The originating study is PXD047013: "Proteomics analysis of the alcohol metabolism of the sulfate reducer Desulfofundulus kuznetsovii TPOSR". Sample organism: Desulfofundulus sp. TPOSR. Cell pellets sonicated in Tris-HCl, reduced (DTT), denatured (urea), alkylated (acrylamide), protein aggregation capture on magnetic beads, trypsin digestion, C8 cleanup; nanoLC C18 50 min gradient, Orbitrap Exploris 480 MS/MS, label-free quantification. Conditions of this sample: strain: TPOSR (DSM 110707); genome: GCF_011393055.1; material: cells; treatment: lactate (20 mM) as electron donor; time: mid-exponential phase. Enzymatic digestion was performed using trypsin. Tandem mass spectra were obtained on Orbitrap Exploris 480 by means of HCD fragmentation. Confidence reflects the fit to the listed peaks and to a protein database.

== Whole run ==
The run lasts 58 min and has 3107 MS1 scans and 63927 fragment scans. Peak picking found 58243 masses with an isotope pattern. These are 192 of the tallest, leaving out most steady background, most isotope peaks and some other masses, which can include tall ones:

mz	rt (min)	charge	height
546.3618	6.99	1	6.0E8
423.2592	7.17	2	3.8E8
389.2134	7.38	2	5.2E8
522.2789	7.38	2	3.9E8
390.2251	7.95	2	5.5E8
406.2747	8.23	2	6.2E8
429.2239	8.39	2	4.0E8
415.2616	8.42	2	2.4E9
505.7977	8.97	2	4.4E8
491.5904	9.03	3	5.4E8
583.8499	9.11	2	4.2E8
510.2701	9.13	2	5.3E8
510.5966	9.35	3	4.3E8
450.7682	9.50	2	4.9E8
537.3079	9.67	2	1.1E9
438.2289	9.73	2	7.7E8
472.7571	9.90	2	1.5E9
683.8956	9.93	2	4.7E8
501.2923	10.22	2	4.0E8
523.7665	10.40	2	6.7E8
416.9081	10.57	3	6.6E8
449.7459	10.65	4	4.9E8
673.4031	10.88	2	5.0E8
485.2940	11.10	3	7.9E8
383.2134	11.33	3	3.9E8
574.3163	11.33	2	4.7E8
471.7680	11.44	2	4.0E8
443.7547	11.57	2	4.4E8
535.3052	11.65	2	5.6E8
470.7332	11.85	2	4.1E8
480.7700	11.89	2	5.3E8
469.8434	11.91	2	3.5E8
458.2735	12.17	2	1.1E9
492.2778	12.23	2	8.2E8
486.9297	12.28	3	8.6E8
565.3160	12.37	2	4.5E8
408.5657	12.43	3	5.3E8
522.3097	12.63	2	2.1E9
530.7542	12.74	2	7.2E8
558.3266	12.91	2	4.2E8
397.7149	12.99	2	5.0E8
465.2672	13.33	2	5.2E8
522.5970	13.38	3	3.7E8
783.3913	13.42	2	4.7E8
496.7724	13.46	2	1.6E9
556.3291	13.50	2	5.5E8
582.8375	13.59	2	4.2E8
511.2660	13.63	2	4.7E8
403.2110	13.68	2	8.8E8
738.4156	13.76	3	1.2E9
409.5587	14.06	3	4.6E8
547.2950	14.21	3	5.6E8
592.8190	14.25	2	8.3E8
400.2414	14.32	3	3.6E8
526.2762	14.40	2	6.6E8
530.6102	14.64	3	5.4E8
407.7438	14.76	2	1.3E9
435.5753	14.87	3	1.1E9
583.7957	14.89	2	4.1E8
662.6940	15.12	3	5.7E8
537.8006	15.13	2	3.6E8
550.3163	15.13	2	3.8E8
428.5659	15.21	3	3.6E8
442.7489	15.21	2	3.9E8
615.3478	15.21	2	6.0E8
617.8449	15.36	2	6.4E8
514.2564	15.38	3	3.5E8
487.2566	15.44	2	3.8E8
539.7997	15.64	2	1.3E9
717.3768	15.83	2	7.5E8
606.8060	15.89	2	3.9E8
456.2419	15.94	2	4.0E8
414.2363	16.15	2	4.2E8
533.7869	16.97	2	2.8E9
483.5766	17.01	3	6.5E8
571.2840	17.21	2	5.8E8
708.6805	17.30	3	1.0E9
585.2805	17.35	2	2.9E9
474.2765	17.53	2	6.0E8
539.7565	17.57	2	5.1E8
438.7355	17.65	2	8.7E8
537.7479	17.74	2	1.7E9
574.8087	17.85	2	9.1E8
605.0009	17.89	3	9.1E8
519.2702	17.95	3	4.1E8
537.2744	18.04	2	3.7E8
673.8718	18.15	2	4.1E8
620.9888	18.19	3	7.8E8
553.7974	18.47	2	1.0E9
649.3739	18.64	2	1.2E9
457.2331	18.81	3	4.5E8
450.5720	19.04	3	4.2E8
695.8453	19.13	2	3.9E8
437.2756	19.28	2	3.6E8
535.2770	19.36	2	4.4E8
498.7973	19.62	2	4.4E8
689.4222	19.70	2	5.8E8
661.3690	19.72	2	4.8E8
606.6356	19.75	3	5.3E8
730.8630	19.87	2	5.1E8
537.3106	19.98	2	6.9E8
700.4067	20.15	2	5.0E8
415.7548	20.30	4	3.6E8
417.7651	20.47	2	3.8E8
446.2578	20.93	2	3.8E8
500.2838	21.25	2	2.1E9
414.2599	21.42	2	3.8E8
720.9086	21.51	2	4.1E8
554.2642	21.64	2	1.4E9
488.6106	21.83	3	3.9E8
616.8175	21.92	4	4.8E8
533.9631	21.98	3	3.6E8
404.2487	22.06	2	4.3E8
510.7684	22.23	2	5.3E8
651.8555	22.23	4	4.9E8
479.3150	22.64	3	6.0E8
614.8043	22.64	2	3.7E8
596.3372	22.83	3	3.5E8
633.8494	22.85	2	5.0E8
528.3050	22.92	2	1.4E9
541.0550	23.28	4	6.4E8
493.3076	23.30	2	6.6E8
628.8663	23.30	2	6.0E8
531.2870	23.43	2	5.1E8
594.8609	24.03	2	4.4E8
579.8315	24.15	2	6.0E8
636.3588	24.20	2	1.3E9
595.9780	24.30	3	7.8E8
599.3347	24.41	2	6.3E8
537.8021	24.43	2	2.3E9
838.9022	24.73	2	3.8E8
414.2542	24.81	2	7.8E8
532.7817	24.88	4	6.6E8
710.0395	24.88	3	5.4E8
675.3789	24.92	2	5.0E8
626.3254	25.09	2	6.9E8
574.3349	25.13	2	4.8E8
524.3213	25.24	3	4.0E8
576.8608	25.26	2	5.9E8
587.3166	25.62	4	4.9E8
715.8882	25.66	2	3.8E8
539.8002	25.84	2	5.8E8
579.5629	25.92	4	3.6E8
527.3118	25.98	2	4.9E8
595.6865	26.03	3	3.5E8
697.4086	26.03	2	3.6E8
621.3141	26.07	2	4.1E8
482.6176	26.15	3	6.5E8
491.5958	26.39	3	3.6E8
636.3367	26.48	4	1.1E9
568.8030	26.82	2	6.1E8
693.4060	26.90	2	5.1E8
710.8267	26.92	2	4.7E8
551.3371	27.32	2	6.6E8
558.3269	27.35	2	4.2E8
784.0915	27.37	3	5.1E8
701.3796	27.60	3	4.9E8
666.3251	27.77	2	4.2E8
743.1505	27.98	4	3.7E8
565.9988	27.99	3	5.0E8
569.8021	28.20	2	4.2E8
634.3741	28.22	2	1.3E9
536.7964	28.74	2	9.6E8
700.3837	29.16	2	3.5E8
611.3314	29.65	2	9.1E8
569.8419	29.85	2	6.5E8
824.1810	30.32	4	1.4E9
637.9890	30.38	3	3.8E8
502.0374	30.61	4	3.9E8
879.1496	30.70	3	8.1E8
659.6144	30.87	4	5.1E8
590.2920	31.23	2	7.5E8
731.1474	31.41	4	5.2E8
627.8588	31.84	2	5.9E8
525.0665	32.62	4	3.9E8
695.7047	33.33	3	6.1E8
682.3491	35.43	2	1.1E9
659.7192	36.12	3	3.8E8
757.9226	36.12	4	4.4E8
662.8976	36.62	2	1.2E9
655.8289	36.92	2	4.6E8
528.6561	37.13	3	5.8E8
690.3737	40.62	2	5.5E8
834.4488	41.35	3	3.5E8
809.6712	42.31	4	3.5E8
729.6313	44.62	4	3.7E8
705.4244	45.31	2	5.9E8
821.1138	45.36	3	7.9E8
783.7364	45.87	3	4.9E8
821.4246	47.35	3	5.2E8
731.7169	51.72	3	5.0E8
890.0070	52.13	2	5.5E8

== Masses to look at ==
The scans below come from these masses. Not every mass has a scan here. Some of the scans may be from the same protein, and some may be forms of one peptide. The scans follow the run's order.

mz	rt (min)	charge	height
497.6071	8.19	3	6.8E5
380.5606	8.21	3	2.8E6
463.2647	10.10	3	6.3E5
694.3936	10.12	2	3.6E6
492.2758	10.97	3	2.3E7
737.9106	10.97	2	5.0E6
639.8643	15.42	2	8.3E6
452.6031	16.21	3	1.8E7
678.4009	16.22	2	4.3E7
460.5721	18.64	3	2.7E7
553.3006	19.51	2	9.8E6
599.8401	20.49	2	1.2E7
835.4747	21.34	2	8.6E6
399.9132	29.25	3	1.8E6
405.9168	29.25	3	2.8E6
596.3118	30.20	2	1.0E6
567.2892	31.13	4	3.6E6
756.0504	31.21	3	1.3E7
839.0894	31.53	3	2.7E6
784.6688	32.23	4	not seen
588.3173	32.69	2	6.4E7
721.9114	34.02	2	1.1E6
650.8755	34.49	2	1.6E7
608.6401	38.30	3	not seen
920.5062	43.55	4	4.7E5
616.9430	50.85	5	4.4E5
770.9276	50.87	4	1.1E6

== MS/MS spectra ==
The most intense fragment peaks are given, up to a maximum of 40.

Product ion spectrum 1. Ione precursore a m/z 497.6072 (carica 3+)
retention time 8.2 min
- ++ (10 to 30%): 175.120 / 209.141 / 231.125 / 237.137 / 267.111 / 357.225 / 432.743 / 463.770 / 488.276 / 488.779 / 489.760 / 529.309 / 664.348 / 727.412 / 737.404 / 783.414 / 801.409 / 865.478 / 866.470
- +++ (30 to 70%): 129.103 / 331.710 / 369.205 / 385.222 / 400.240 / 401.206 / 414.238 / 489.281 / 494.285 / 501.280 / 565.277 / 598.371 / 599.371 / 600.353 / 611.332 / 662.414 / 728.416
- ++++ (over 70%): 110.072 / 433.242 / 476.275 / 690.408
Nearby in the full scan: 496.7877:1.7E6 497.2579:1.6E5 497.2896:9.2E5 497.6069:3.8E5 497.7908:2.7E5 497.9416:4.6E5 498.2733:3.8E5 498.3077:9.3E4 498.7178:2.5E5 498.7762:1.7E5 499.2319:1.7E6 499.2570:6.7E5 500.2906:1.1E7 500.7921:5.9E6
Plausible peptides:
#1 SIRHPVHVTM[Oxidation]AAR (high)
Peak assignments:
b6	690.408
b4-18	476.275
imm(H)	110.072
b7^2	414.238
y5-64	501.280
y6-64	600.353
y7^2	401.206
y5	565.277
b4	494.285
a6	662.414
y7-64^2	369.205
y6	664.348
y1	175.120
y7	801.409
b3	357.225
y7-64	737.404
b8^2	463.770

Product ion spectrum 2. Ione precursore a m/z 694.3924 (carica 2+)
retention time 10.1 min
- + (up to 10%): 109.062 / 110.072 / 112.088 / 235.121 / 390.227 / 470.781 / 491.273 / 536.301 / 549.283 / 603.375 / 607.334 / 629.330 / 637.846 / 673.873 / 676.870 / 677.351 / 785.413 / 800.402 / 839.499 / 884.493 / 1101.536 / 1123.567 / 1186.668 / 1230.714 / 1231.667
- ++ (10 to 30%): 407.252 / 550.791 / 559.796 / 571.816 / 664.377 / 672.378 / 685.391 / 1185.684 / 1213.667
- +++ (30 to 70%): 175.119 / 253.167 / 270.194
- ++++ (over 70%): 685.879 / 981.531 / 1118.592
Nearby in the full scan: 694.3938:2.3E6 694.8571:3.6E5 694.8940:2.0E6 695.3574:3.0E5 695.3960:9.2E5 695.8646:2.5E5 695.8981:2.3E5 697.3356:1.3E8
Plausible peptides:
#1 IRHPVHVTMAAR (high)
Peak assignments:
p-17^2	685.879
y10	1118.592
y9	981.531
b2-17	253.167
y1	175.119
b2	270.194
y10^2	559.796
b3	407.252
b11	1213.667
b10^2	571.816
y10-18^2	550.791
p-18^2	685.391
y7	785.413
b3-17	390.227
imm(H)	110.072
b7	839.499
y9^2	491.273
b5	603.375
y5	549.283
y8	884.493
y11-17^2	629.330
int(HP)	235.121
b11^2	607.334
b9^2	536.301
y11^2	637.846
b8^2	470.781
imm(R-17)	112.088

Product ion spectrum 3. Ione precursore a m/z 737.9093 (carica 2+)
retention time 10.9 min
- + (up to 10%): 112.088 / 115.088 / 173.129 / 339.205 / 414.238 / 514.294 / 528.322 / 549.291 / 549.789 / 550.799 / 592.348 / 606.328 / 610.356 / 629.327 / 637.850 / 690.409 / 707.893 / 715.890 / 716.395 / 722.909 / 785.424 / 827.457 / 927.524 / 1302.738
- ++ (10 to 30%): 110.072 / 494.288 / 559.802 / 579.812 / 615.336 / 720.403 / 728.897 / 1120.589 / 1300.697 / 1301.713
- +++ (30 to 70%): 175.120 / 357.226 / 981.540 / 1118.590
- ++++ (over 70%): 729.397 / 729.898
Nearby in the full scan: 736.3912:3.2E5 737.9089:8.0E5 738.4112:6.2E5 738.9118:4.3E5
Relative to scan 1, the neutral mass is about 16.00 Da lighter. Shared peaks include scan 1's b3, b4, b6, b7^2 and y1. Shifted by that mass: that scan's y5 to 549.291, y7 to 785.424.
Plausible peptides:
#1 SIRHPVHVTMAAR (high)
Peak assignments:
p-17^2 isotope	729.898
p-17^2	729.397
y9	981.540
b3	357.226
y10	1118.590
y1	175.120
p-18^2	728.897
imm(H)	110.072
b4	494.288
b12	1300.697
b10^2	579.812
b11^2	615.336
y10^2	559.802
y10-18^2	550.799
imm(R-17)	112.088
y11-17^2	629.327
b7	827.457
y11^2	637.850
b6	690.409
y5	549.291
a2	173.129
b9^2	514.294
y7	785.424
b7^2	414.238
b11-18^2	606.328

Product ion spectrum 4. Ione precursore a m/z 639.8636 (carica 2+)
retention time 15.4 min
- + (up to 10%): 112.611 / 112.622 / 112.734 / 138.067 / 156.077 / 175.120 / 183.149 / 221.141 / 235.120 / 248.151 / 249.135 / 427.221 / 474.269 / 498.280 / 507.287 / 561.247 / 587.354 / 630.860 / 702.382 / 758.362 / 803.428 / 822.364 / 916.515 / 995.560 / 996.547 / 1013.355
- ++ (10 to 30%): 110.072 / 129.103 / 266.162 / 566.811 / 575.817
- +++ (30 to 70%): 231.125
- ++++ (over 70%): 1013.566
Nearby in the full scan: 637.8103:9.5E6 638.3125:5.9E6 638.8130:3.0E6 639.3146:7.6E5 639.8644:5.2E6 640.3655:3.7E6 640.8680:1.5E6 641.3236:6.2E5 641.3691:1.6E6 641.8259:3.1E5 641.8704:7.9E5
Plausible peptides:
#1 KHPLTDIGIER (high)
Peak assignments:
y9	1013.566
b2	266.162
y10^2	575.817
imm(H)	110.072
y10-18^2	566.811
y5	587.354
y9^2	507.287
y7	803.428
y8	916.515
b2-18	248.151
int(HP)	235.120
y1	175.120
b2-17	249.135
y6	702.382
y4	474.269
y9-17	996.547
p-18^2	630.860
y9-18	995.560
y9-18^2	498.280
int(PLTD)	427.221

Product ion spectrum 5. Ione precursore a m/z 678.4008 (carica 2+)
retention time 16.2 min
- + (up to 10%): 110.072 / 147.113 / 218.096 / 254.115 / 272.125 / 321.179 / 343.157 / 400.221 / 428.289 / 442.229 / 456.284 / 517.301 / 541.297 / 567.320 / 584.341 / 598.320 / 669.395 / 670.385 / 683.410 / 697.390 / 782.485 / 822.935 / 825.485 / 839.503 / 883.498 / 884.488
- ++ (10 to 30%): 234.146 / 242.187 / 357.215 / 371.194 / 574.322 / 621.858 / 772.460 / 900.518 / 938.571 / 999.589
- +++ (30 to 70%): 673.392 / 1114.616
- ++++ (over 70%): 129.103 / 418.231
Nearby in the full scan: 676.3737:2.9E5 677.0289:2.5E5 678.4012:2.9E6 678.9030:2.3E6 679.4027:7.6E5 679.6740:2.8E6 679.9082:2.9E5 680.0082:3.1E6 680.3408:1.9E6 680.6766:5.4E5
Plausible peptides:
#1 IKDVQVVGVPSSK (high)
Peak assignments:
y4	418.231
y1-18	129.103
y11	1114.616
y7	673.392
y6	574.322
y12^2	621.858
y8	772.460
b9	938.571
y9	900.518
int(VPSS)	371.194
b3	357.215
b2	242.187
y2	234.146
y10	999.589
b6	683.410
int(PSS)	272.125
y9-17	883.498
y4-18	400.221
b4	456.284
b7	782.485
y1	147.113
b8	839.503
y3	321.179
int(DVQV)	442.229
b5	584.341
a4	428.289
y5	517.301
int(PSS-18)	254.115
b5-17	567.320
p-18^2	669.395

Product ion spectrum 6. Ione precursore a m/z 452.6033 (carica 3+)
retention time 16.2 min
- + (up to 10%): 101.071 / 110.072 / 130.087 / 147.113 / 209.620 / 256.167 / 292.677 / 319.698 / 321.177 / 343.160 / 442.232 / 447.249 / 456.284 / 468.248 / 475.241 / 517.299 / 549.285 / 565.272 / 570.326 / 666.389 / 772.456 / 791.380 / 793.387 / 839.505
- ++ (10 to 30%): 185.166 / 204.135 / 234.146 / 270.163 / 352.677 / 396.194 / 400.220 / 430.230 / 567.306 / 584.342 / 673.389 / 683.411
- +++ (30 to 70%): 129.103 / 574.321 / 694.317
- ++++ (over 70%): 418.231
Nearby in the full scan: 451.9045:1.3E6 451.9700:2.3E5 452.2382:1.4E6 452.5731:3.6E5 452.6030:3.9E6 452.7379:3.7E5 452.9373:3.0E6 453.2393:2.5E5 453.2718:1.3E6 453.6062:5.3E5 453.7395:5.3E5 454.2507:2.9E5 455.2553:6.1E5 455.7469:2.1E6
Same neutral mass as scan 5, in a different charge state and at about the same time. Recurring here: scan 5's y1, y2, y3, y4, y5, y6, y7 and y8.
Plausible peptides:
#1 IKDVQVVGVPSSK (high)
Peak assignments:
y4	418.231
y6	574.321
y1-18	129.103
b6	683.411
y7	673.389
b5	584.342
y4-18	400.220
y2	234.146
y3	321.177
y4^2	209.620
int(DVQ)	343.160
y1	147.113
int(VVG)	256.167
imm(Q)	101.071
y8	772.456
y5	517.299
b6-17	666.389
b5^2	292.677
int(DVQV)	442.232
b8	839.505
y1-17	130.087
b4	456.284

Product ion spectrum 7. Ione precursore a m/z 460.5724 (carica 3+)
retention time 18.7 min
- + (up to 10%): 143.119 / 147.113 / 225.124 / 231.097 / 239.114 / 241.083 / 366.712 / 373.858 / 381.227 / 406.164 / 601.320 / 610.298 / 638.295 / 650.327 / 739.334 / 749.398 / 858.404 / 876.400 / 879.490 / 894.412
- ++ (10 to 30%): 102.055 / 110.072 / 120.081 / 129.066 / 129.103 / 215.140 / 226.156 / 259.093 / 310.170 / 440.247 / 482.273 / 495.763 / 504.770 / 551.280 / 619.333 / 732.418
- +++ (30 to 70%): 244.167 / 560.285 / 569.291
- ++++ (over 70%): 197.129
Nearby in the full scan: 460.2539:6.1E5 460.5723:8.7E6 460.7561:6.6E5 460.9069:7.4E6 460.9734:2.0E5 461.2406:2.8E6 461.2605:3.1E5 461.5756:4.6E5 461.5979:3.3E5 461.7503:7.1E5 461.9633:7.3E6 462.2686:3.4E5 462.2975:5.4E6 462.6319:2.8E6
Plausible peptides:
#1 EIEEFLHTHPK (high)
Peak assignments:
y2	244.167
y9-18^2	560.285
y9^2	569.291
y5	619.333
a1	102.055
a2	215.140
y1-18	129.103
y7^2	440.247
y8-18^2	495.763
imm(F)	120.081
y5^2	310.170
y4	482.273
y8^2	504.770
int(EE)	259.093
y2-18	226.156
y6	732.418
imm(H)	110.072
b2-18	225.124
y6^2	366.712
y7	879.490
y3	381.227
int(EE-18)	241.083
y1	147.113
int(EE-28)	231.097
y5-18	601.320
int(EEF)	406.164
int(HT)	239.114

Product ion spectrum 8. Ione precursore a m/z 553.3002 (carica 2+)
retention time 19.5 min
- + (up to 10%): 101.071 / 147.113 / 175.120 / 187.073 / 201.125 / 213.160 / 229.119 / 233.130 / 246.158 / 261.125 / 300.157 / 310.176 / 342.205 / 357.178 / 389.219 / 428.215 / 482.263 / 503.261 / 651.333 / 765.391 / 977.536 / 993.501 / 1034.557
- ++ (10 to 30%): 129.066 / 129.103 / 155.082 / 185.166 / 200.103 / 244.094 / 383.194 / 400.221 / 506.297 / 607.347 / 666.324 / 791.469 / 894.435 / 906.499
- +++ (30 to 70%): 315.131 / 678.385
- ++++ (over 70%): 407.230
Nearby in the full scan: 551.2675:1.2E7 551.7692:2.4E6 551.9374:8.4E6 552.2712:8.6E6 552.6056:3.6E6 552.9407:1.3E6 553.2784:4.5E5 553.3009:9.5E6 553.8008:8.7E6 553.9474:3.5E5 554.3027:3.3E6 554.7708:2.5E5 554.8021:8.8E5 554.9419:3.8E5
Plausible peptides:
#1 AGADIATVPYK (high)
Peak assignments:
y3	407.230
y6	678.385
b4	315.131
b2	129.066
y7	791.469
y8	906.499
y5	607.347
b3	200.103
a5	400.221
int(GAD)	244.094
y1-18	129.103
y4	506.297
int(TV)	201.125
y1	147.113
a2	101.071
b5	428.215
int(PY)	261.125
y2	310.176
int(DI)	229.119
y9	977.536
y10	1034.557
int(PY-28)	233.130
int(GADI)	357.178
y3-18	389.219
int(AD)	187.073
int(ADI)	300.157

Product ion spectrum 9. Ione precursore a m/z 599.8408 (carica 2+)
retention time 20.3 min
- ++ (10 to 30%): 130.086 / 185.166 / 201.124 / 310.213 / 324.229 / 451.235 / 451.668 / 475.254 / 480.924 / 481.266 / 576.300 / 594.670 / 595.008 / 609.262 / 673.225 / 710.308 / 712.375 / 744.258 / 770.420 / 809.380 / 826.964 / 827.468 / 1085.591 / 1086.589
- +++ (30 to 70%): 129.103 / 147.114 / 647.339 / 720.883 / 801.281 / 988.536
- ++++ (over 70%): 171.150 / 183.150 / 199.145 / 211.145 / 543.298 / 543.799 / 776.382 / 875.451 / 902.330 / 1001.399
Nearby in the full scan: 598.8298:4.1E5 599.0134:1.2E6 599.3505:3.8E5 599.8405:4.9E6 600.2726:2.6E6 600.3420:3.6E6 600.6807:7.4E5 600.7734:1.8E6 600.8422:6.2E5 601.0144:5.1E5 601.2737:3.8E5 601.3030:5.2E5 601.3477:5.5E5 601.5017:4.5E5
Plausible peptides:
#1 LPLVEATAQEK (high)
Peak assignments:
b2	211.145
y8	875.451
y7	776.382
a2	183.150
y10^2 isotope	543.799
y10^2	543.298
y9	988.536
y6	647.339
y1-18	129.103
y1	147.114
b3	324.229
y5	576.300
int(PLV)	310.213
y10 isotope	1086.589
y10	1085.591
y1-17	130.086
y4	475.254

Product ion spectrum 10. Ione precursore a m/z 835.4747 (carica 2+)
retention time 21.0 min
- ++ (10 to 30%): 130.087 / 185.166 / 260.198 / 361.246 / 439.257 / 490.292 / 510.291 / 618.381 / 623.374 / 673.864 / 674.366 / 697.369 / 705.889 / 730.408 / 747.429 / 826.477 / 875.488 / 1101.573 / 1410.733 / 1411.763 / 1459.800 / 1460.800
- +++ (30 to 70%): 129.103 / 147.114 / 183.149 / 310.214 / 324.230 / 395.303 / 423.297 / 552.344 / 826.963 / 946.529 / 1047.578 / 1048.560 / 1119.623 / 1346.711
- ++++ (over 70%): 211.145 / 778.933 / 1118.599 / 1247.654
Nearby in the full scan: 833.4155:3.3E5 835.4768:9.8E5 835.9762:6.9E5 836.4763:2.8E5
Relative to scan 9, this peptide measures about 471.27 Da heavier. The peaks in common include that scan's b2, b3 and y1. Shifted by that mass: that scan's y4 to 946.529 (y8 here), y5 to 1047.578 (y9 here), y6 to 1118.599 (y10 here), y7 to 1247.654 (y11 here), y8 to 1346.711 (y12 here).
Plausible peptides:
#1 LPLVEATAQEKETIK (high)
Peak assignments:
y14^2	778.933
b2	211.145
y11	1247.654
y10	1118.599
b3	324.230
a2	183.149
y9	1047.578
y8	946.529
b4	423.297
y1-18	129.103
y12	1346.711
int(PLV)	310.214
a4	395.303
p-17^2	826.963
b5	552.344
y1	147.114
y13 isotope	1460.800
y13	1459.800
int(PLVE)	439.257
y3	361.246
y7	875.488
y13^2	730.408
p-18^2	826.477
b6	623.374
y12^2	673.864
b13-17^2	697.369
y5	618.381
b13^2	705.889
b13	1410.733
y6	747.429
int(PLVEA)	510.291
y4	490.292
y10-17	1101.573
y1-17	130.087
y2	260.198

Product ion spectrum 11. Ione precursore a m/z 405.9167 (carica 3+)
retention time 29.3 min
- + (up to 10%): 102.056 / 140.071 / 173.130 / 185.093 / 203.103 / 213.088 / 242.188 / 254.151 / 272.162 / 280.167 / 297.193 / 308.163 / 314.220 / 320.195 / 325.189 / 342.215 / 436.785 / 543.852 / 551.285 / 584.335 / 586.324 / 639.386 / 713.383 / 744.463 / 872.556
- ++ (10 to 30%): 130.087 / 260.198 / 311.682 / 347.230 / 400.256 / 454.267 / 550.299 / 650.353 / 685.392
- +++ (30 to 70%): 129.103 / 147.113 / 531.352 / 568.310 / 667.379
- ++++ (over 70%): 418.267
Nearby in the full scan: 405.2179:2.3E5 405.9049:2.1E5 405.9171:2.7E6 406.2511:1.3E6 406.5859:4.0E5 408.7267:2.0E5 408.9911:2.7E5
Plausible peptides:
#1 ETIKNVLASLK (high)
Peak assignments:
y4	418.267
y1-18	129.103
b6-18	667.379
y5	531.352
y1	147.113
b5-18	568.310
y3	347.230
b4-18	454.267
y2	260.198
y4-18	400.256
y1-17	130.087
b6	685.392
a1	102.056
y2-18	242.188
int(LAS-18)	254.151
y7	744.463
b5	586.324
y8^2	436.785
int(KNV)	342.215
int(LAS)	272.162
b2-18	213.088
a2	203.103
y8	872.556
y10^2	543.852

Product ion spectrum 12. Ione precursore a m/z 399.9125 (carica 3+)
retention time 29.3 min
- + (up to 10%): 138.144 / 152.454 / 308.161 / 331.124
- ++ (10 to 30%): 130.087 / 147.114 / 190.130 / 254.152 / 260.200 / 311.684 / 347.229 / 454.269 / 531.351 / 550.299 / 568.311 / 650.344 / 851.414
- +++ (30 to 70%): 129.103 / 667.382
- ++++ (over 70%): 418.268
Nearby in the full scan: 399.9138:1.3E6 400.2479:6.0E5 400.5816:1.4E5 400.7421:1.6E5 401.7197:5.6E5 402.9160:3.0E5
Against scan 11, the neutral mass is about 18.01 Da lighter. The peaks in common include that scan's y1, y2, y3, y4 and y5. Moved by the same mass: that scan's b5 to 568.311, b6 to 667.382.
Plausible peptides:
#1 [Glu->pyro-Glu]-ETIKNVLASLK (medium)
Peak assignments:
y4	418.268
y1-18	129.103
b6	667.382
b5	568.311
y1	147.114
y5	531.351
b4	454.269
y3	347.229
y2	260.200
b5-18	550.299
y1-17	130.087
b3-18	308.161

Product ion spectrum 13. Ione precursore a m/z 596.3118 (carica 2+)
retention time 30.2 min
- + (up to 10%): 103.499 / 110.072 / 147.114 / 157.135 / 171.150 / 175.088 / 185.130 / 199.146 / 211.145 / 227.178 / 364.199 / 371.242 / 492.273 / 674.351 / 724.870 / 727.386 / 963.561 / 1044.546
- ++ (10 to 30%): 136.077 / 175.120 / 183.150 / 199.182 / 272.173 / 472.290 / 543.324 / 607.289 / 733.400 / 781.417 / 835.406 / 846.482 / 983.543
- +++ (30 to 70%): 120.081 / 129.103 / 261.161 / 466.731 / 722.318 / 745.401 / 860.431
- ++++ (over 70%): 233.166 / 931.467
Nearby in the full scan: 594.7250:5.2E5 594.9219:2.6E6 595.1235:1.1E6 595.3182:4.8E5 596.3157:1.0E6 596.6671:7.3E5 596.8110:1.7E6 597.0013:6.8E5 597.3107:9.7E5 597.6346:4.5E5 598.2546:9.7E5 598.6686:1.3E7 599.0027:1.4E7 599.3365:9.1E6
Plausible peptides:
#1 FLADW[Oxidation]ATVPR (fairly high)
Peak assignments:
a2	233.166
y8	931.467
imm(F)	120.081
y7	860.431
b2	261.161
y6	745.401
y5	543.324
y2	272.173
y4	472.290
y1	175.120
y9	1044.546
int(LA)	185.130
y6-18	727.386
y6-18^2	364.199
int(LA-28)	157.135
y3	371.242

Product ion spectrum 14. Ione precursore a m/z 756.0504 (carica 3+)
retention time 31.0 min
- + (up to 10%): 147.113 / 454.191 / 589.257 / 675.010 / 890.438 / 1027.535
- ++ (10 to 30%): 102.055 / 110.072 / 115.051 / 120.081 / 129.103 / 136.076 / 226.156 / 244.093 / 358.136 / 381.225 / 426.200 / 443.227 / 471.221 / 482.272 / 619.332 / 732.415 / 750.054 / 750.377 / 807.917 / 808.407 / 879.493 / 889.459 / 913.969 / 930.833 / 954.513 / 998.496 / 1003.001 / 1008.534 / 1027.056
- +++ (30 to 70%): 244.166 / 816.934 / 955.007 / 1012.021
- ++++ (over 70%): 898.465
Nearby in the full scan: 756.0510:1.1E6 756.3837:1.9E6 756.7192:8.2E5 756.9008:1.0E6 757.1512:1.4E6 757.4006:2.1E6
Against scan 7, this peptide measures about 886.43 Da heavier. Shared peaks include that scan's y1, y2, y3, y4, y5, y6 and y7.
Plausible peptides:
#1 GGENIYPREIEEFLHTHPK (high)
Peak assignments:
y14^2	898.465
y13^2	816.934
y2	244.166
y16^2	1012.021
y15^2	955.007
y5	619.332
imm(H)	110.072
p-17^3	750.377
b4	358.136
b3	244.093
imm(E)	102.055
y1-18	129.103
b2	115.051
imm(F)	120.081
y14-18^2	889.459
a5	443.227
b5	471.221
y6	732.415
imm(Y)	136.076
y3	381.225
y4	482.272
y13-18^2	807.917
y13-17^2	808.407
p-18^3	750.054
y7	879.493
y2-18	226.156
y8	1008.534
y1	147.113
b5-17	454.191

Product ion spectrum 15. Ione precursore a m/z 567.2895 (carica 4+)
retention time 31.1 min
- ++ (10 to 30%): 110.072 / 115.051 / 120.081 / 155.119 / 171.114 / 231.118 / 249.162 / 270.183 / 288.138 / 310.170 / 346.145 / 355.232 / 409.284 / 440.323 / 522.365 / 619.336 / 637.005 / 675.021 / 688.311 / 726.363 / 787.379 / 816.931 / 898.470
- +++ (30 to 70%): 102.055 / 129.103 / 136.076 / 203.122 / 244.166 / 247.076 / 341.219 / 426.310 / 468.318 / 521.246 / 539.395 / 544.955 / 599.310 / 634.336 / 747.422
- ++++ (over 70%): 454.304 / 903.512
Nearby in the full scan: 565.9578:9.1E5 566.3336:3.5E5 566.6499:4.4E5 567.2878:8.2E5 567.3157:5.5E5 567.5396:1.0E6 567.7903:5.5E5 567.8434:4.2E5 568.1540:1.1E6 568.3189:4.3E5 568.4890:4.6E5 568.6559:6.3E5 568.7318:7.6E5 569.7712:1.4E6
Same neutral mass as scan 14, at another charge and at about the same time. Shared peaks include that scan's b2, y2, y5, y13^2 and y14^2.
Plausible peptides:
#1 GGENIYPREIEEFLHTHPK (fairly high)
Peak assignments:
y13^3	544.955
y14^3	599.310
imm(E)	102.055
imm(Y)	136.076
y2	244.166
y1-18	129.103
b2	115.051
imm(F)	120.081
imm(H)	110.072
y13^2	816.931
y15^3	637.005
y5	619.336
y16^3	675.021
y5^2	310.170
y14^2	898.470

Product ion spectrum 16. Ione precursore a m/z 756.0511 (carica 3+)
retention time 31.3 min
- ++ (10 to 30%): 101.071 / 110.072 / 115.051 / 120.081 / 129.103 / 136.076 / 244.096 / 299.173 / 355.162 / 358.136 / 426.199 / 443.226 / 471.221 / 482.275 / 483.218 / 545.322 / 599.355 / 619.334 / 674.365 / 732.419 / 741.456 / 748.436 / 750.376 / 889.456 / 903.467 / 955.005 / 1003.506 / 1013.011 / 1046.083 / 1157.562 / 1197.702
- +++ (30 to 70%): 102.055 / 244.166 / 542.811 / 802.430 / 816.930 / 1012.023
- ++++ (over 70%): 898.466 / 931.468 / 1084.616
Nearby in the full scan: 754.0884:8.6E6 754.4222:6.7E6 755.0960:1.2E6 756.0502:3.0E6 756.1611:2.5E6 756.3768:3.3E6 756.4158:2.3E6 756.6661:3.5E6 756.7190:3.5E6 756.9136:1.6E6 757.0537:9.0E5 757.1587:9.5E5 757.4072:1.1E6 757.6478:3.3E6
Same precursor as scan 14 and at about the same time. The peaks in common include that scan's y2, y4, y5, y6, y13^2, y14^2, y15^2 and y16^2.
Plausible peptides:
#1 GGENIYPREIEEFLHTHPK (high)
Peak assignments:
y14^2	898.466
y13^2	816.930
y2	244.166
y16^2	1012.023
imm(E)	102.055
y15^2	955.005
y5	619.334
b4	358.136
b3	244.096
p-17^3	750.376
imm(H)	110.072
imm(Y)	136.076
imm(F)	120.081
y1-18	129.103
b2	115.051
b5	471.221
y4	482.275
y6	732.419
y14-18^2	889.456
a5	443.226
y16-17^2	1003.506

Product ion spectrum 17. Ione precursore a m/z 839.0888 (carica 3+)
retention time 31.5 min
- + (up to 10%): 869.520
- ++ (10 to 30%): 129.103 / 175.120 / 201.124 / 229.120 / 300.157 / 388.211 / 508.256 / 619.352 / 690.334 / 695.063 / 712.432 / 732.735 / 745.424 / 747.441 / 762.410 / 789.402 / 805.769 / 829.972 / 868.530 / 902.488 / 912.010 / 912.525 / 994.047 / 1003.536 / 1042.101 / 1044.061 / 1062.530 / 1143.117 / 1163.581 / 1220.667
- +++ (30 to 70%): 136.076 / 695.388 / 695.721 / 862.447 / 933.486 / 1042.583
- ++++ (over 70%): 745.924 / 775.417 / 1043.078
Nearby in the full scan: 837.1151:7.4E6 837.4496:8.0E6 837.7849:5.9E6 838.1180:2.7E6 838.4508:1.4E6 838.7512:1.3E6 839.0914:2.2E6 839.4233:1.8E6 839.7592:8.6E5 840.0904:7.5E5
Plausible peptides:
#1 MGMKEIVITYGQTEASPGITMTR isolated at M+1 (high)
Peak assignments:
y7	775.417
y9	933.486
y8	862.447
imm(Y)	136.076
y10	1062.530
y11	1163.581
b7	789.402
b8	902.488
y4	508.256
y1	175.120
b9	1003.536
b6	690.334
y7^2	388.211

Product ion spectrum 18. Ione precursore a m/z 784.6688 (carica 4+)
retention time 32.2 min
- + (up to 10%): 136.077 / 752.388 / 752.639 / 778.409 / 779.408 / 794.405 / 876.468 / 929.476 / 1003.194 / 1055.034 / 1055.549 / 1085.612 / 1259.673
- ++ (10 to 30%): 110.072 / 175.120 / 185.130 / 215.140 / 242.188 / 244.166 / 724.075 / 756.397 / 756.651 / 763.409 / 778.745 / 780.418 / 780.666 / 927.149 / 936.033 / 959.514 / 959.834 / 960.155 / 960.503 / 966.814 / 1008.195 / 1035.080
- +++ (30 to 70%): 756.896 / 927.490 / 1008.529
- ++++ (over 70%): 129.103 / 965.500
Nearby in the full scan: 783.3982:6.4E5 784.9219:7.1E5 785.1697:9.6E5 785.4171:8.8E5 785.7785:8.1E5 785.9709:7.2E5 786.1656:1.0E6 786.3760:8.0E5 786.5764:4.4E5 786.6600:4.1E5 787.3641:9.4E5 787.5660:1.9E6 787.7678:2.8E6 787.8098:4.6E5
Plausible peptides:
#1 IKDMIIRGGENIYPREIEEFLHTHPK (low)
Peak assignments:
y1-18	129.103
y24^3	965.500
y8	1008.529
y25^4 2nd isotope	756.896
y23^3 isotope	927.490
y25^4 isotope	756.651
y25^4	756.397
y2	244.166
y25^3	1008.195
imm(H)	110.072
p-17^4	780.418
b2	242.188
p-17^4 isotope	780.666
y23^3	927.149
b18-18^2	1055.549
imm(Y)	136.077
b13^2	752.388

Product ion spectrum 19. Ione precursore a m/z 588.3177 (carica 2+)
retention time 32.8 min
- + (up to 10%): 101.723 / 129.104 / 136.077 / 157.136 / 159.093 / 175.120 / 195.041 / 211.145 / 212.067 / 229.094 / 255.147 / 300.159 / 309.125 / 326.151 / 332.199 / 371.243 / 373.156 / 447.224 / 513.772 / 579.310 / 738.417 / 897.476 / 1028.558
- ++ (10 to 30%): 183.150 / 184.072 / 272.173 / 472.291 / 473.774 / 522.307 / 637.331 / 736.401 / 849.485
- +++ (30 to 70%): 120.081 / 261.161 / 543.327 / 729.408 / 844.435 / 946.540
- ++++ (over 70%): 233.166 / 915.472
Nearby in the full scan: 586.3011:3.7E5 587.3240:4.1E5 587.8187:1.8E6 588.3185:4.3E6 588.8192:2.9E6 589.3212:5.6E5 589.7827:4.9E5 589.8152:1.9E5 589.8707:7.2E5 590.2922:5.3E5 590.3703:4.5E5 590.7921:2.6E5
Against scan 13, the neutral mass is about 15.99 Da lighter. Shared peaks include scan 13's b2, y1, y2, y3, y4 and y5. Shifted by that mass: that scan's y6 to 729.408, y7 to 844.435, y8 to 915.472, y9 to 1028.558.
Plausible peptides:
#1 FLADWATVPR (high)
Peak assignments:
y8	915.472
a2	233.166
imm(F)	120.081
y6	729.408
y7	844.435
b2	261.161
y5	543.327
y4	472.291
y2	272.173
y9	1028.558
y1	175.120
b4	447.224
imm(W)	159.093
p-18^2	579.310
y2-17	255.147
y3	371.243
b3	332.199
int(LAD)	300.159

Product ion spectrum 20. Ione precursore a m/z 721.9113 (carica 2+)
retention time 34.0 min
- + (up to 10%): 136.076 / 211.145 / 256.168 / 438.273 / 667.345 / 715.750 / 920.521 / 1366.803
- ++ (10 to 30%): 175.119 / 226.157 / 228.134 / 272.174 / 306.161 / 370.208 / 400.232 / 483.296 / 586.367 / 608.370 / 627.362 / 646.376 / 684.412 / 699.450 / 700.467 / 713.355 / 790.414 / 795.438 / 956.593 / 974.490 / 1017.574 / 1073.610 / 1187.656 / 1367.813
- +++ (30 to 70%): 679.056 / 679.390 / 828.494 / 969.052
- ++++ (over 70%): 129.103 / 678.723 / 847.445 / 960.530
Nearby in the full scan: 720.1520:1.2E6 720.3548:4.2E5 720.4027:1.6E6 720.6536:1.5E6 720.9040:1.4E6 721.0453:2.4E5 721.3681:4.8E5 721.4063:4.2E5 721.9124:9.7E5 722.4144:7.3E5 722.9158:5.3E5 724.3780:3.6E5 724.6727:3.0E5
Plausible peptides:
#1 AALNLLGYQVGAPR (high)
Peak assignments:
y8	847.445
y9	960.530
y1	175.119
y10	1073.610
b5	483.296
int(VGA)	228.134
y6	627.362
y7	790.414
y11	1187.656
b4	370.208
y2	272.174
y4	400.232
b3	256.168
imm(Y)	136.076

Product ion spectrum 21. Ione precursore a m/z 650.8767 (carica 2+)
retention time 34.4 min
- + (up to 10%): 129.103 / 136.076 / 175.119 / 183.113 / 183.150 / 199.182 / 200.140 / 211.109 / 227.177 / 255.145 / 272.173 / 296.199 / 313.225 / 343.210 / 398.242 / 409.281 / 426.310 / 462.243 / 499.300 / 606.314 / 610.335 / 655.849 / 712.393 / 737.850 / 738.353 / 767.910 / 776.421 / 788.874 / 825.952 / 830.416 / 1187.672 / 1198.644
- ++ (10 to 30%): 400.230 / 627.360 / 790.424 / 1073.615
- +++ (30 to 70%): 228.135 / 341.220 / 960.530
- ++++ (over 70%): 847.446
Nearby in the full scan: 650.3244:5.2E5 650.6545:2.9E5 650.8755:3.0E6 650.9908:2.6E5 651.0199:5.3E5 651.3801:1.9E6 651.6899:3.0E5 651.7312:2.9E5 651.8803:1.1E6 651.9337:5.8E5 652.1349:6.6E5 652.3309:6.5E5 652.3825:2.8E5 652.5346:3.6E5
Compared with scan 20, the neutral mass is about 142.07 Da lighter. The peaks in common include that scan's y1, y2, y4, y6, y7, y8, y9 and y10. Moved by the same mass: scan 20's b4 to 228.135 (b2 here), b5 to 341.220 (b3 here).
Plausible peptides:
#1 LNLLGYQVGAPR (high)
Peak assignments:
y8	847.446
b2	228.135
y9	960.530
b3	341.220
y10	1073.615
y4	400.230
y7	790.424
y6	627.360
y5	499.300
y2	272.173
a2	200.140
b2-17	211.109
int(LL-28)	199.182
y1	175.119
imm(Y)	136.076
y2-17	255.145
y3	343.210
int(LL)	227.177
y8-17	830.416
int(NLLG)	398.242
y6-17	610.335
a3	313.225

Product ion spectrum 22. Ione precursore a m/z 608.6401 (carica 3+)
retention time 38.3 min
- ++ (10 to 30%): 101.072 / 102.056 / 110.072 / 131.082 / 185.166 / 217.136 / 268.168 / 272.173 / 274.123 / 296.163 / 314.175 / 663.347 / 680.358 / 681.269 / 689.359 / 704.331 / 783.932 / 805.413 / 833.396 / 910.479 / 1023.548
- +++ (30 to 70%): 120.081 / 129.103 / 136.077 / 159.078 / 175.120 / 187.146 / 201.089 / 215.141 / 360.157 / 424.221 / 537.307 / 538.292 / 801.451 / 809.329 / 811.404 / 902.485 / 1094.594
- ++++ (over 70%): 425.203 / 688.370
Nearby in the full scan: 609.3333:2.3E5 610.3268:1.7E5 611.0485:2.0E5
Plausible peptides:
#1 M[Oxidation]DRFDQITIGDLLDR (fairly high)
Peak assignments:
y6	688.370
b6	809.329
y1	175.120
y7	801.451
imm(F)	120.081
b5	681.269
imm(Q)	101.072

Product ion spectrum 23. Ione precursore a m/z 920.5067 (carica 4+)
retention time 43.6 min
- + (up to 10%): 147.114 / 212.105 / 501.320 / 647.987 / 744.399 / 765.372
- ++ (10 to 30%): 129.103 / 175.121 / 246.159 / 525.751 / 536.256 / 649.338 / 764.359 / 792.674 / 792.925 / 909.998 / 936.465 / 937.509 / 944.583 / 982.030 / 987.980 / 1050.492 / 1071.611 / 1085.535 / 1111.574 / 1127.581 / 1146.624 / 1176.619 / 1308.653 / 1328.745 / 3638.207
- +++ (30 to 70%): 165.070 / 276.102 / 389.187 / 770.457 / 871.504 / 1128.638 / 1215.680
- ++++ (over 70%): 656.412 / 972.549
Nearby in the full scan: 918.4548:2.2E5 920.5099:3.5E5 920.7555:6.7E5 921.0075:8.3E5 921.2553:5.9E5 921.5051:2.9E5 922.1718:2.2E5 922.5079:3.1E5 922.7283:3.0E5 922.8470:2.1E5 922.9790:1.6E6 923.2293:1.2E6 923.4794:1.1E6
Plausible peptides:
#1 M[Oxidation]QLFLDTANVEEIKKAYALGVISGVTTNPSLIAR (high)
Peak assignments:
y9	972.549
y6	656.412
b3	389.187
y12	1215.680
b2	276.102
y8	871.504
y11	1128.638
y7	770.457
b4	536.256
y13	1328.745
y10	1071.611
b6	764.359
y1	175.121
y2	246.159
b9	1050.492
b5	649.338
b8	936.465
b2-64	212.105

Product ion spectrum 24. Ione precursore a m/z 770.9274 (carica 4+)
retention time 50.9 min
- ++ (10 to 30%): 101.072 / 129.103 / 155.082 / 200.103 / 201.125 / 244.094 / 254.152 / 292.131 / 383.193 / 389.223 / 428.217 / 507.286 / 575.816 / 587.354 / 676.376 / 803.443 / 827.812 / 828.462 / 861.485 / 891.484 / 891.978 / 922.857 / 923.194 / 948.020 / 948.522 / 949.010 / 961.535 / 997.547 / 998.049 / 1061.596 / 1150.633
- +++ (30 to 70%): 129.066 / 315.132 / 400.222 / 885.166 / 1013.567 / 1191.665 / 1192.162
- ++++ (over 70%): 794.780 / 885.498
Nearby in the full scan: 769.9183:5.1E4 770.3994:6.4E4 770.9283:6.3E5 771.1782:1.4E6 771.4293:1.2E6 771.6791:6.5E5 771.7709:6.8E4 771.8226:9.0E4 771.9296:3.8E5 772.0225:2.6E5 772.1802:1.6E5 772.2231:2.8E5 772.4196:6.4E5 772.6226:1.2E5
Compared with scan 4, this peptide measures about 1801.97 Da heavier. The peaks in common include scan 4's y5, y9, y9^2 and y10^2.
Plausible peptides:
#1 AGADIATVPYKVLMQMLKHPLTDIGIER (fairly high)
Peak assignments:
y23^3 isotope	885.498
y20^3	794.780
y20^2 isotope	1192.162
b4	315.132
y9	1013.567
y23^3	885.166
y20^2	1191.665
b2	129.066
y3-17	400.222
y10^2	575.816
y16^2 isotope	948.522
y10	1150.633
y15^2 isotope	891.978
y24^3 isotope	923.194
b5	428.217
y17^2 isotope	998.049
b3	200.103
y5	587.354
y15^2	891.484
y22^3	861.485
int(GAD)	244.094
int(PYK)	389.223
y9^2	507.286
y16^2	948.020
y17^2	997.547
y24^3	922.857
int(TV)	201.125
a2	101.072
y18^2	1061.596

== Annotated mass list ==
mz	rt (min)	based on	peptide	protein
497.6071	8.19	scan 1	SIRHPVHVTM[Oxidation]AAR	tal
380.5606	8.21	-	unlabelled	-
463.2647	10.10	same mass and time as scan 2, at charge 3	IRHPVHVTMAAR	tal
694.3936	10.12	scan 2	IRHPVHVTMAAR	tal
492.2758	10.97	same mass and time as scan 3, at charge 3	SIRHPVHVTMAAR	tal
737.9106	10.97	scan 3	SIRHPVHVTMAAR	tal
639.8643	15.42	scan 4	KHPLTDIGIER	tal
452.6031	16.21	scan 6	IKDVQVVGVPSSK	Fatty-acyl-CoA synthase (A0A1M6FGX7)
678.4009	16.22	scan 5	IKDVQVVGVPSSK	Fatty-acyl-CoA synthase (A0A1M6FGX7)
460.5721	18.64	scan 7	EIEEFLHTHPK	Fatty-acyl-CoA synthase (A0A1M6FGX7)
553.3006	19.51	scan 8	AGADIATVPYK	tal
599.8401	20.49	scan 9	LPLVEATAQEK	dapA
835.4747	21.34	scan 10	LPLVEATAQEKETIK	dapA
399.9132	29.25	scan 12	[Glu->pyro-Glu]-ETIKNVLASLK (uncertain)	dapA, if the peptide is right
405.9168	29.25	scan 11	ETIKNVLASLK	dapA
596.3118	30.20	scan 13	FLADW[Oxidation]ATVPR	tal
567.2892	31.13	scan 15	GGENIYPREIEEFLHTHPK	Fatty-acyl-CoA synthase (A0A1M6FGX7)
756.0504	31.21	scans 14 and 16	GGENIYPREIEEFLHTHPK	Fatty-acyl-CoA synthase (A0A1M6FGX7)
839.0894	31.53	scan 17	MGMKEIVITYGQTEASPGITMTR isolated at M+1	Fatty-acyl-CoA synthase (A0A1M6FGX7)
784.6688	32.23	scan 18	IKDMIIRGGENIYPREIEEFLHTHPK (uncertain)	Fatty-acyl-CoA synthase (A0A1M6FGX7), if the peptide is right
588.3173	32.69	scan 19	FLADWATVPR	tal
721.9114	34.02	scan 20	AALNLLGYQVGAPR	dapA
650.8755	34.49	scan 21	LNLLGYQVGAPR	dapA
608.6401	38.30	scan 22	M[Oxidation]DRFDQITIGDLLDR	Fatty-acyl-CoA synthase (A0A1M6FGX7)
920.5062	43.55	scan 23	M[Oxidation]QLFLDTANVEEIKKAYALGVISGVTTNPSLIAR	tal
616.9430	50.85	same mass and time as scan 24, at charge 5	AGADIATVPYKVLMQMLKHPLTDIGIER	tal
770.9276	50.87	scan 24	AGADIATVPYKVLMQMLKHPLTDIGIER	tal

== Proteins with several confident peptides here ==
- Scans 1, 2, 3, 4, 8, 13, 19, 23 and 24: 7 peptides of Probable transaldolase (tal, A0A1M6KCQ2, Desulfofundulus thermosubterraneus). These scans cover residues 1-34 and 164-214 of its 215 residues.
- Scans 5, 6, 7, 14, 15, 16, 17 and 22: 5 peptides of Fatty-acyl-CoA synthase (SAMN02745219_01463, A0A1M6FGX7, Desulfofundulus thermosubterraneus). These scans cover residues 1-15, 329-351 and 446-477 of its 554 residues. Scan 18 may belong here too.
- Scans 9, 10, 11, 20 and 21: 5 peptides of 4-hydroxy-tetrahydrodipicolinate synthase (dapA, A0A1M6B6J5, Desulfofundulus thermosubterraneus). These scans cover residues 257-292 of its 294 residues. Scan 12 may belong here too.